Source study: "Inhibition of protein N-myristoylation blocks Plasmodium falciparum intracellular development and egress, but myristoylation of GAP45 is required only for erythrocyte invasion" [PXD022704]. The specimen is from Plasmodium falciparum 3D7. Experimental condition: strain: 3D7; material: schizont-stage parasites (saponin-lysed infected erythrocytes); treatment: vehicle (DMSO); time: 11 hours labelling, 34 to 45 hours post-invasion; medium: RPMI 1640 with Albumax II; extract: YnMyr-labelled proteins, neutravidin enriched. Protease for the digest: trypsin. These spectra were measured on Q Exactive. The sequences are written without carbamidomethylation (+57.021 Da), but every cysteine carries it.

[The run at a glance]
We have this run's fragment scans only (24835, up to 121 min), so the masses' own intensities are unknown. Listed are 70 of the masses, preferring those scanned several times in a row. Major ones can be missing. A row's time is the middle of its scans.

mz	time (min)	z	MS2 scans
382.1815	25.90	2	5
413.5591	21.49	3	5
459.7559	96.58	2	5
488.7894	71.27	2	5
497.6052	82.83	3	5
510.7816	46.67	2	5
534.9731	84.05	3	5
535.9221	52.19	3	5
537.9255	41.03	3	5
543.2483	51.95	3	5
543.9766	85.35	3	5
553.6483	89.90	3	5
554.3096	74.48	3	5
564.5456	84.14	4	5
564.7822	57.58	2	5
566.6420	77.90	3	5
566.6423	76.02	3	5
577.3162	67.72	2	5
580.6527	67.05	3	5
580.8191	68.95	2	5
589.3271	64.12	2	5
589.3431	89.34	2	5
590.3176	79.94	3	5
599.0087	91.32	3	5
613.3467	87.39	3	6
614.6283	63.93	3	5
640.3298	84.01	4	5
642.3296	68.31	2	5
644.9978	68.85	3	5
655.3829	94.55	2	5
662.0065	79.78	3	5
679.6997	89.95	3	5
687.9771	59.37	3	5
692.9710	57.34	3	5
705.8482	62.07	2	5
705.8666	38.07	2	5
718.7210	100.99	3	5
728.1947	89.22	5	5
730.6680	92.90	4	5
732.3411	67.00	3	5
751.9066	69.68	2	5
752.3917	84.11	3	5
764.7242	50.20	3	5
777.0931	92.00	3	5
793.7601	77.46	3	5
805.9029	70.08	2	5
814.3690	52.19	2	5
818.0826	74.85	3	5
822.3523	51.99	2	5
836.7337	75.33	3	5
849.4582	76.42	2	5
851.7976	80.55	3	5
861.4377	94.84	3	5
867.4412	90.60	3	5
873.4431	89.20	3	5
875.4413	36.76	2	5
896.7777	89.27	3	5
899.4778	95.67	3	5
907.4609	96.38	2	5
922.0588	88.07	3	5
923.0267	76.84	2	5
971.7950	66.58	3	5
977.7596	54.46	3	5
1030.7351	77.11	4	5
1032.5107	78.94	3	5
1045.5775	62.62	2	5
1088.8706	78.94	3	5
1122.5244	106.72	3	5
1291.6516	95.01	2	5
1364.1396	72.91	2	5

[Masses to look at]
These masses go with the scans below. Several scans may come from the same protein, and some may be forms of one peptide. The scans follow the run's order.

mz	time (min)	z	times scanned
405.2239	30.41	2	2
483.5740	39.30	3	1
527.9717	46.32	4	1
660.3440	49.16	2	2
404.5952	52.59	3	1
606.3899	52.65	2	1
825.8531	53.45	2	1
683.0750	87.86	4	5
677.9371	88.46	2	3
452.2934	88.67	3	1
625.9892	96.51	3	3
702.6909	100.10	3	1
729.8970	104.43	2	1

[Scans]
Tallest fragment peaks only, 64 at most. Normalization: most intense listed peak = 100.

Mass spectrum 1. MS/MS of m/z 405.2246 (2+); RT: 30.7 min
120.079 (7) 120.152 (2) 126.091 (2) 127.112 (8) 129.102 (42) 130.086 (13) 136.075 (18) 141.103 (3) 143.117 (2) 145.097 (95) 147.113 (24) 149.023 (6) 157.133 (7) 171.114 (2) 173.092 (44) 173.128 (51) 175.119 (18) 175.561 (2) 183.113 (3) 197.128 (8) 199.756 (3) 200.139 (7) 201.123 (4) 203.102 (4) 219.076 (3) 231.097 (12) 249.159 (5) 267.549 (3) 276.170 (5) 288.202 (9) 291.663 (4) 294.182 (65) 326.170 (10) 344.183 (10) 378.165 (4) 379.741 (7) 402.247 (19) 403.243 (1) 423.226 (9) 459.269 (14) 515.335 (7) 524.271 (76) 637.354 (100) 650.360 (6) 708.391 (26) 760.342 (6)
Rank 1: TAITEFK
Match confidence: very high
Other contenders: none close
From: Reactive oxygen species modulator 1, putative (PF3D7_1353700, Q8IDG4)
Ion assignments:
147.113	y1
294.182	y2
423.226	y3
524.271	y4
637.354	y5
708.391	y6
173.092	b2
129.102	y1-H2O
130.086	y1-NH3
276.170	y2-H2O
145.097	a2
203.102	TE-CO internal
231.097	TE internal
326.170	ITE-H2O internal
344.183	ITE internal
378.165	TEF internal
120.079	imm(F)

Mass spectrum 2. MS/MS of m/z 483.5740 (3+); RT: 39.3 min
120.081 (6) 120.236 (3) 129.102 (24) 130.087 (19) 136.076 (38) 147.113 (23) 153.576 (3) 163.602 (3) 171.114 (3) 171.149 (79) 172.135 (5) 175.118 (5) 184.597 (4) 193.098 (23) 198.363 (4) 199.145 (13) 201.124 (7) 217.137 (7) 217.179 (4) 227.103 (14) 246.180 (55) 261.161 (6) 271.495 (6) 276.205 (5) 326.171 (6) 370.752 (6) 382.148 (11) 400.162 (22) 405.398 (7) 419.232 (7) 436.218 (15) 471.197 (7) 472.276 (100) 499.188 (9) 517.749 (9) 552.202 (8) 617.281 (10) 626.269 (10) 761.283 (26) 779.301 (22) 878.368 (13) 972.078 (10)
Rank 1: VVESYHFDPEVK
Match confidence: very high
Other contenders: none close
From: Uncharacterized protein (PF3D7_1105800, Q8IIU5)
Ion assignments:
147.113	y1
246.180	y2
472.276	y4
436.218	y7^2
517.749	y8^2
199.145	b2
129.102	y1-H2O
130.087	y1-NH3
617.281	y10-NH3^2
171.149	a2
227.103	PE internal
326.171	PEV internal
400.162	HFD internal
120.081	imm(F)
136.076	imm(Y)

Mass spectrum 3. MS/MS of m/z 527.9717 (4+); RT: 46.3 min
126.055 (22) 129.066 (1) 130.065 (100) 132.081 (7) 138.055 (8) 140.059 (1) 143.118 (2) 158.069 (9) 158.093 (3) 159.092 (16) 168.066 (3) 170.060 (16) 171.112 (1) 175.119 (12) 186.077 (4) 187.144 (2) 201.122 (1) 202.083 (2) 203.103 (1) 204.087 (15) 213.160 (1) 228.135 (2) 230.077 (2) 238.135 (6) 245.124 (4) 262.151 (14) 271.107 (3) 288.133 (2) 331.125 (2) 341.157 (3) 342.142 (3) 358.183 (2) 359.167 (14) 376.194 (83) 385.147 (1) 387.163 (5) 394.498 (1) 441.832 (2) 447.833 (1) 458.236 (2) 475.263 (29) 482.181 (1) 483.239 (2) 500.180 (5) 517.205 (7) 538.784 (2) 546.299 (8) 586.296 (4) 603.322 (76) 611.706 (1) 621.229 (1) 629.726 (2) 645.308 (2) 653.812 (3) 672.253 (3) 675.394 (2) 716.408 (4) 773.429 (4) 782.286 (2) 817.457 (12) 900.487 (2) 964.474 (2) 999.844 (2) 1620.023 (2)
Rank 1: none found

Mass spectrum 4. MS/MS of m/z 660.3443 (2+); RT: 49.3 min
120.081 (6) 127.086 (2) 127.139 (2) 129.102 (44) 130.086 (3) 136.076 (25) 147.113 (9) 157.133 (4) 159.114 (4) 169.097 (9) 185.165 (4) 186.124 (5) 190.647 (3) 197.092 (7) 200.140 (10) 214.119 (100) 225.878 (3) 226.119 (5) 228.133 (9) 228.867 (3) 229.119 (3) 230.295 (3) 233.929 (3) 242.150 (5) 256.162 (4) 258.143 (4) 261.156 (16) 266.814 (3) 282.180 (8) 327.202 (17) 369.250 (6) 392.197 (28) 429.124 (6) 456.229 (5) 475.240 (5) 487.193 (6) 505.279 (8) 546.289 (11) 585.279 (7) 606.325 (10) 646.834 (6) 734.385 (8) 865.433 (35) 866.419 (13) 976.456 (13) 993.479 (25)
Rank 1: VNIQMQTIMNK
Match confidence: very high
Other contenders: none close
From: Uncharacterized protein (PF3D7_1105800, Q8IIU5)
Ion assignments:
147.113	y1
261.156	y2
392.197	y3
505.279	y4
606.325	y5
734.385	y6
865.433	y7
993.479	y8
214.119	b2
327.202	b3
129.102	y1-H2O
130.086	y1-NH3
976.456	y8-NH3
197.092	b2-NH3
186.124	a2
200.140	NI-CO internal
228.133	NI internal
242.150	IQ internal

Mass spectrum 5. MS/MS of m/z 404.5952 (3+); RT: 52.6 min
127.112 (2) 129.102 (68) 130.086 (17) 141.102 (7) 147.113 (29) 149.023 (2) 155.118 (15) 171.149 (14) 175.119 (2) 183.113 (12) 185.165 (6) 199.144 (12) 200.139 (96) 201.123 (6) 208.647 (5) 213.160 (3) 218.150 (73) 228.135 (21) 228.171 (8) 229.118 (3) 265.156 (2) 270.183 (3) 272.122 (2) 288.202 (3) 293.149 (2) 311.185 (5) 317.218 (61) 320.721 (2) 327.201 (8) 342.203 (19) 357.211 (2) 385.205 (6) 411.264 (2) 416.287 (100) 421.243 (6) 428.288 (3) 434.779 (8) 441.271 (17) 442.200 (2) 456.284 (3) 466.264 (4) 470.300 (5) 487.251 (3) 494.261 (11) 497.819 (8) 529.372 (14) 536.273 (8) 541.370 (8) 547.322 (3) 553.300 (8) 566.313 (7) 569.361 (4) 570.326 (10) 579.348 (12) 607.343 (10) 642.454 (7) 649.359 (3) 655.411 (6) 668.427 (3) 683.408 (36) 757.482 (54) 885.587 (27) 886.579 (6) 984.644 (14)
Rank 1: NIVKDLIVVAK
Match confidence: very high
Other contenders: none close
From: Uncharacterized protein (PF3D7_1105800, Q8IIU5)
Ion assignments:
147.113	y1
218.150	y2
317.218	y3
416.287	y4
208.647	y4^2
529.372	y5
642.454	y6
757.482	y7
984.644	y9
228.135	b2
327.201	b3
570.326	b5
683.408	b6
497.819	b9^2
129.102	y1-H2O
130.086	y1-NH3
201.123	y2-NH3
434.779	y8-NH3^2
553.300	b5-NH3
200.139	a2
655.411	a6
171.149	VV-CO internal
185.165	IV-CO internal
199.144	VV internal
213.160	IV internal
228.171	VK internal
229.118	DL internal
270.183	VVA internal
342.203	DLI internal
357.211	KDL internal
441.271	DLIV internal
456.284	IVKD internal
470.300	KDLI internal

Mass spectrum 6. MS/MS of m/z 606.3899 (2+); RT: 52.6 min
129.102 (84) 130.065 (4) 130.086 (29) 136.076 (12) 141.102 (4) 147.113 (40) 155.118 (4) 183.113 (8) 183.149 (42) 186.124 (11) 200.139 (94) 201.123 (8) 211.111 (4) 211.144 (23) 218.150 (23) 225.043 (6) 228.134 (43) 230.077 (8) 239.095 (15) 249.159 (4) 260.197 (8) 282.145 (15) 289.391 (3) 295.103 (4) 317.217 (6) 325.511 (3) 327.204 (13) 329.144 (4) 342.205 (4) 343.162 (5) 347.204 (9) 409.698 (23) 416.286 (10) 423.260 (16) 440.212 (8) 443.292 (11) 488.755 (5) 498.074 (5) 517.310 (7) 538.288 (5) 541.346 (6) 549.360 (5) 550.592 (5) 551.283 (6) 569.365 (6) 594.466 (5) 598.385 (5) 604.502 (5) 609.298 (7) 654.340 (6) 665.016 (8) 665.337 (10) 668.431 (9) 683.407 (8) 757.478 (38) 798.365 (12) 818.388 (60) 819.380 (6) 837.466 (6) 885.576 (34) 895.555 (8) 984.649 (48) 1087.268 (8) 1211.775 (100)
The same neutral mass as scan 5, in a different charge state and at about the same time. Recurring here: that scan's b3, b6, y1, y2, y3, y4, y7 and y9.
Rank 1: NIVKDLIVVAK
Match confidence: very high
Other contenders: none close
From: Uncharacterized protein (PF3D7_1105800, Q8IIU5)
Ion assignments:
147.113	y1
218.150	y2
317.217	y3
416.286	y4
757.478	y7
885.576	y8
443.292	y8^2
984.649	y9
228.134	b2
327.204	b3
683.407	b6
342.205	b6^2
895.555	b8
129.102	y1-H2O
130.086	y1-NH3
201.123	y2-NH3
211.111	b2-NH3
200.139	a2
1211.775	parent

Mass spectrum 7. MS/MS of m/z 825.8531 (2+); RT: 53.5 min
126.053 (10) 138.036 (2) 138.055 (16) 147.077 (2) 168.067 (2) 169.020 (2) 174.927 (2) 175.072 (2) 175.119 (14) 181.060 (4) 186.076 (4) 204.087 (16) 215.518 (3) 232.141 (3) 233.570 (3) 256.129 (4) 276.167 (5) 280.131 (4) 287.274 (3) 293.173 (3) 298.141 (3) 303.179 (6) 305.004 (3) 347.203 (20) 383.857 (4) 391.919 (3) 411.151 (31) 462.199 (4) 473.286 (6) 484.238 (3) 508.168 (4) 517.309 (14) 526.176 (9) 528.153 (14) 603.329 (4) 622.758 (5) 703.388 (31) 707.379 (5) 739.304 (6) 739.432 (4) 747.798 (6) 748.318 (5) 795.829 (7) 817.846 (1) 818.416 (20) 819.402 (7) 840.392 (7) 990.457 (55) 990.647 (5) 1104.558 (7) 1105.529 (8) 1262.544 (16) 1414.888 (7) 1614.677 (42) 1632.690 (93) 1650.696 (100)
Rank 1: no confident match

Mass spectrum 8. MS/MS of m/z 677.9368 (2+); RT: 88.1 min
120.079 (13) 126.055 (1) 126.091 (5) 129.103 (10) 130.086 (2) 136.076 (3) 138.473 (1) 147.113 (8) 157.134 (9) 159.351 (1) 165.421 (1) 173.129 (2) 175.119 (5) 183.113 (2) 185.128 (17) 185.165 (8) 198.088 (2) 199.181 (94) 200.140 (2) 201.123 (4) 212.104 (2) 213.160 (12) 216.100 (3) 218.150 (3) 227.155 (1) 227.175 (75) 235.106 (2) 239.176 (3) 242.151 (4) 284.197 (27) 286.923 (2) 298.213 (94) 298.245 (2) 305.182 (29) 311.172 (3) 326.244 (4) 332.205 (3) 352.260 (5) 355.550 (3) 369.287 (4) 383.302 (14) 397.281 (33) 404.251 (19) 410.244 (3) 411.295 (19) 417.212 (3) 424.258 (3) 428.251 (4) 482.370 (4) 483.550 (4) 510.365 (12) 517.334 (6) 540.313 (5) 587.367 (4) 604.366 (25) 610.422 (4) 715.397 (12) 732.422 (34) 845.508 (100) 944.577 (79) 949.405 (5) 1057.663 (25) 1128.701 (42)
Rank 1: LIALVIQSIVSAK
Match confidence: very high
Other contenders: none close
From: Uncharacterized protein (PF3D7_1105800, Q8IIU5)
Ion assignments:
147.113	y1
218.150	y2
305.182	y3
404.251	y4
517.334	y5
604.366	y6
732.422	y7
845.508	y8
944.577	y9
1057.663	y10
1128.701	y11
227.175	b2
298.213	b3
411.295	b4
510.365	b5
129.103	y1-H2O
130.086	y1-NH3
200.140	y2-H2O
201.123	y2-NH3
715.397	y7-NH3
199.181	a2
383.302	a4
482.370	a5
157.134	IA-CO internal
185.128	IA internal
185.165	LV-CO internal
198.088	QS-H2O internal
213.160	LV internal
216.100	QS internal
242.151	IQ internal
284.197	ALV internal
326.244	LVI internal
397.281	IALV internal
428.251	VIQS internal

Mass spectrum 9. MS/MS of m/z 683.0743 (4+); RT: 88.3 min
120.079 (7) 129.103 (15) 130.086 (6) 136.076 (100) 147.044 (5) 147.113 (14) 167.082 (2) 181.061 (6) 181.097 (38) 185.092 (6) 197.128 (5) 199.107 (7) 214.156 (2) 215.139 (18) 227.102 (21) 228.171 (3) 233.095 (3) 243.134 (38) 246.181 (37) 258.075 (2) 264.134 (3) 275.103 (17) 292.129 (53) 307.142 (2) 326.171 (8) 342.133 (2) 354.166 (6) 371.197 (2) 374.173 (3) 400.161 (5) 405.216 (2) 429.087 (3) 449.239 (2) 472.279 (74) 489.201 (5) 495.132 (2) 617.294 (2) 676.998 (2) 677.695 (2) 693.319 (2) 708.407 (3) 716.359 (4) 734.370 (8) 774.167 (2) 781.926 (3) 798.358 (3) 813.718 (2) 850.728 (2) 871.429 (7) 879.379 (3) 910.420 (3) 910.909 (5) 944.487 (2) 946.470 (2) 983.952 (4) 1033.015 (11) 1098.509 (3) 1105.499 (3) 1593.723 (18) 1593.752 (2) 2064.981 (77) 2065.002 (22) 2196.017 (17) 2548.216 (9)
Compared with scan 2, this peptide measures about 1280.57 Da heavier. Recurring here: scan 2's y1, y2 and y4.
Rank 1: YQIEMPEFDKVVESYHFDPEVK
Match confidence: high
Other contenders: none close
From: Uncharacterized protein (PF3D7_1105800, Q8IIU5)
Ion assignments:
147.113	y1
246.181	y2
472.279	y4
734.370	y6
871.429	y7
2064.981	y17
1033.015	y17^2
2196.017	y18
1098.509	y18^2
292.129	b2
405.216	b3
129.103	y1-H2O
130.086	y1-NH3
228.171	y2-H2O
716.359	y6-H2O
2548.216	y21-H2O
275.103	b2-NH3
264.134	a2
199.107	PE-CO internal
215.139	IE-CO internal
227.102	PE internal
243.134	IE internal
326.171	PEV internal
374.173	IEM internal
400.161	HFD internal
617.294	PEFDK internal
120.079	imm(F)
136.076	imm(Y)

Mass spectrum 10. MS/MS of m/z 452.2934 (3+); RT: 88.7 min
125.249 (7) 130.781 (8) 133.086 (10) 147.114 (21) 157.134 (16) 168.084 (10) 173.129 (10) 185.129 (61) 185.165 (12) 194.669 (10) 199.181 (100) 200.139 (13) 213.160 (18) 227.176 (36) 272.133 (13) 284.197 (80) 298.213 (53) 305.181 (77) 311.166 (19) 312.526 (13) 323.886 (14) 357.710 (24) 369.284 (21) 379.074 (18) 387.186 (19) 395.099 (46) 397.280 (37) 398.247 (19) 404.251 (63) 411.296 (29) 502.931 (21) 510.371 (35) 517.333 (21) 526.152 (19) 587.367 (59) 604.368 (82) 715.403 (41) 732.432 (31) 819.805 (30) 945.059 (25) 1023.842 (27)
Same neutral mass as scan 8, in a different charge state. Shared peaks include that scan's b4, b5, y1, y3, y4, y5, y6 and y7.
Rank 1: LIALVIQSIVSAK
Match confidence: very high
Other contenders: none close
From: Uncharacterized protein (PF3D7_1105800, Q8IIU5)
Ion assignments:
147.114	y1
305.181	y3
404.251	y4
517.333	y5
604.368	y6
732.432	y7
227.176	b2
298.213	b3
411.296	b4
510.371	b5
200.139	y2-H2O
715.403	y7-NH3
357.710	y7-H2O^2
199.181	a2
157.134	IA-CO internal
185.129	IA internal
185.165	LV-CO internal
213.160	LV internal
284.197	ALV internal
397.280	IALV internal

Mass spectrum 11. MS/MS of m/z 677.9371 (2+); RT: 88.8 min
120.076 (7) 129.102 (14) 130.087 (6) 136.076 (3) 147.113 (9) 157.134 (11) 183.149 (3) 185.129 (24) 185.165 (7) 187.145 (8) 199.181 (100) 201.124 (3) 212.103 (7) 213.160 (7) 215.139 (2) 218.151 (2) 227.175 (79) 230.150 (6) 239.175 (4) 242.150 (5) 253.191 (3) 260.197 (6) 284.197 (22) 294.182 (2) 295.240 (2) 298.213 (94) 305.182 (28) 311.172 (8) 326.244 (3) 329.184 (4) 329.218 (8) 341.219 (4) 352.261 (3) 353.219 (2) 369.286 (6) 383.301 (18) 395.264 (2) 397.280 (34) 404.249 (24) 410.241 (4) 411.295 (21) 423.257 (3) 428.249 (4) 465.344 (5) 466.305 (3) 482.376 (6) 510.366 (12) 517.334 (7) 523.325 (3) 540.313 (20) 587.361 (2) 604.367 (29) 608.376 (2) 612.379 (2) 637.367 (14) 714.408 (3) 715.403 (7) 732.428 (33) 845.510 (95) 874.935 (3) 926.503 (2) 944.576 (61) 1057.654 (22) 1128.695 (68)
Same precursor as scan 8. Shared peaks include scan 8's y4, y5, y6, y7, y8, y9, y10 and y11.
Rank 1: LIALVIQSIVSAK
Match confidence: very high
Other contenders: none close
From: Uncharacterized protein (PF3D7_1105800, Q8IIU5)
Ion assignments:
147.113	y1
218.151	y2
305.182	y3
404.249	y4
517.334	y5
604.367	y6
732.428	y7
845.510	y8
423.257	y8^2
944.576	y9
1057.654	y10
1128.695	y11
227.175	b2
298.213	b3
411.295	b4
510.366	b5
129.102	y1-H2O
130.087	y1-NH3
201.124	y2-NH3
714.408	y7-H2O
715.403	y7-NH3
199.181	a2
383.301	a4
157.134	IA-CO internal
185.129	IA internal
185.165	LV-CO internal
213.160	LV internal
242.150	IQ internal
284.197	ALV internal
311.172	IQS-H2O internal
326.244	LVI internal
329.184	IQS internal
341.219	VIQ internal
397.280	IALV internal
428.249	VIQS internal
Looks chimeric with: TKVPNPLTISTTEM[Oxidation]EKFYENILK (4+, m/z 678.86): b2 230.150, y2 260.197, b3 329.218, b5 540.313, b6 637.367, y7 926.503

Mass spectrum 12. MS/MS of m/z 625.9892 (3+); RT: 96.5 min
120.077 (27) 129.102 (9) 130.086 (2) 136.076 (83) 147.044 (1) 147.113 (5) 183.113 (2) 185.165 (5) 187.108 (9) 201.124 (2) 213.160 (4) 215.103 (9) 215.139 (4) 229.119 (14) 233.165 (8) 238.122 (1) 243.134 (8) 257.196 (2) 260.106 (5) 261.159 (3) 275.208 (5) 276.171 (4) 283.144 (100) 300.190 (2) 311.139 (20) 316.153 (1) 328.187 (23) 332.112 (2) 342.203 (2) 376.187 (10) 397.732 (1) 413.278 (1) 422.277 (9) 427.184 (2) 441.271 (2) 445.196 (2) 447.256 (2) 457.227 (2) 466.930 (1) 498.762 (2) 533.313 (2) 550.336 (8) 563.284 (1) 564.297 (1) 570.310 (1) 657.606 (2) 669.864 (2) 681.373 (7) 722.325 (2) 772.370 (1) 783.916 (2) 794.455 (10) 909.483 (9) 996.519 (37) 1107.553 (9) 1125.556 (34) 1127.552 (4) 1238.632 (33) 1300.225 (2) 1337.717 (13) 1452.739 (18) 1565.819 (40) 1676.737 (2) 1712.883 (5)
Rank 1: no peptide assigned

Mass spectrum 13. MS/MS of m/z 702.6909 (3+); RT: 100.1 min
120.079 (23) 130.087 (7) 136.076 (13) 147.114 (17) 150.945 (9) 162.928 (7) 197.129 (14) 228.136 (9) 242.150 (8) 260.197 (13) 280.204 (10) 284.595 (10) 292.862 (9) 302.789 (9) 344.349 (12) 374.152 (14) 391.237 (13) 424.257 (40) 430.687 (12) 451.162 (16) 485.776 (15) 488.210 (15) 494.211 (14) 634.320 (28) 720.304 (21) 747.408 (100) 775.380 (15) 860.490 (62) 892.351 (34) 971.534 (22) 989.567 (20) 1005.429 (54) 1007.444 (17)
Rank 1: GDSMTREDLLQLLNEMLK
Match confidence: high
Other contenders: none close
From: Uncharacterized protein (PF3D7_1105800, Q8IIU5)
Ion assignments:
147.114	y1
260.197	y2
391.237	y3
634.320	y5
747.408	y6
860.490	y7
892.351	b8
1005.429	b9
130.087	y1-NH3
485.776	y8-H2O^2
494.211	b9-H2O^2
228.136	LN internal
242.150	LQ internal

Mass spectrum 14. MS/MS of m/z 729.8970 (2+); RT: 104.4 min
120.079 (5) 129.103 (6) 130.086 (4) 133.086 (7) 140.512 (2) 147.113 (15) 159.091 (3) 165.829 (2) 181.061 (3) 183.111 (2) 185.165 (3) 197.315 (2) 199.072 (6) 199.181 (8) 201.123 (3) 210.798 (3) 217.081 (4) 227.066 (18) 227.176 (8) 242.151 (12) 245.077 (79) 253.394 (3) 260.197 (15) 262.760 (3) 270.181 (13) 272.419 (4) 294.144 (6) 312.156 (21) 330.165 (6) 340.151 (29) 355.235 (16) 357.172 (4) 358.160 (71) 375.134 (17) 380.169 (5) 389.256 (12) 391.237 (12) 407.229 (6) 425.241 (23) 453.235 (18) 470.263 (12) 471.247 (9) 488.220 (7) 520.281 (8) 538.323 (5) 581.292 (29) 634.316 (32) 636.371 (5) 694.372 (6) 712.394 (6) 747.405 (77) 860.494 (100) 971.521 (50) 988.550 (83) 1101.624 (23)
Compared with scan 13, this peptide measures about 647.27 Da lighter. The peaks in common include that scan's y1, y2, y3, y5, y6 and y7. Moved by the same mass: that scan's b8 to 245.077 (b2 here), b9 to 358.160 (b3 here).
Rank 1: EDLLQLLNEMLK
Match confidence: very high
Other contenders: none close
From: Uncharacterized protein (PF3D7_1105800, Q8IIU5)
Ion assignments:
147.113	y1
260.197	y2
391.237	y3
520.281	y4
634.316	y5
747.405	y6
860.494	y7
988.550	y8
1101.624	y9
245.077	b2
358.160	b3
471.247	b4
712.394	b6
129.103	y1-H2O
130.086	y1-NH3
971.521	y8-NH3
227.066	b2-H2O
340.151	b3-H2O
453.235	b4-H2O
581.292	b5-H2O
694.372	b6-H2O
217.081	a2
330.165	a3
199.181	LL-CO internal
227.176	LL internal
242.151	LQ internal
355.235	LLQ internal
375.134	NEM internal
470.263	DLLQ internal
488.220	LNEM internal

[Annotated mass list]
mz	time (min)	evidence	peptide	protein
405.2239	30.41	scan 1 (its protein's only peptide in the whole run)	TAITEFK	Reactive oxygen species modulator 1, putative (Q8IDG4) (rests on one peptide)
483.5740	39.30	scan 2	VVESYHFDPEVK	Uncharacterized protein (Q8IIU5)
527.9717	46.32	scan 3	unknown	-
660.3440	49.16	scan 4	VNIQMQTIMNK	Uncharacterized protein (Q8IIU5)
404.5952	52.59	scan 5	NIVKDLIVVAK	Uncharacterized protein (Q8IIU5)
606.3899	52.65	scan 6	NIVKDLIVVAK	Uncharacterized protein (Q8IIU5)
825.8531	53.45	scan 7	unknown	-
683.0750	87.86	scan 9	YQIEMPEFDKVVESYHFDPEVK	Uncharacterized protein (Q8IIU5)
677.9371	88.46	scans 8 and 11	LIALVIQSIVSAK	Uncharacterized protein (Q8IIU5)
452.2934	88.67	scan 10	LIALVIQSIVSAK	Uncharacterized protein (Q8IIU5)
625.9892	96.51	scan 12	unknown	-
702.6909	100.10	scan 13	GDSMTREDLLQLLNEMLK	Uncharacterized protein (Q8IIU5)
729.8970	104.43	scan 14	EDLLQLLNEMLK	Uncharacterized protein (Q8IIU5)

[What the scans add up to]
- Scans 2, 4, 5, 6, 8, 9, 10, 11, 13 and 14: 7 peptides of Uncharacterized protein (PF3D7_1105800, Q8IIU5). These scans cover residues 57-74, 81-91, 116-137, 196-208 and 240-250 of its 266 residues.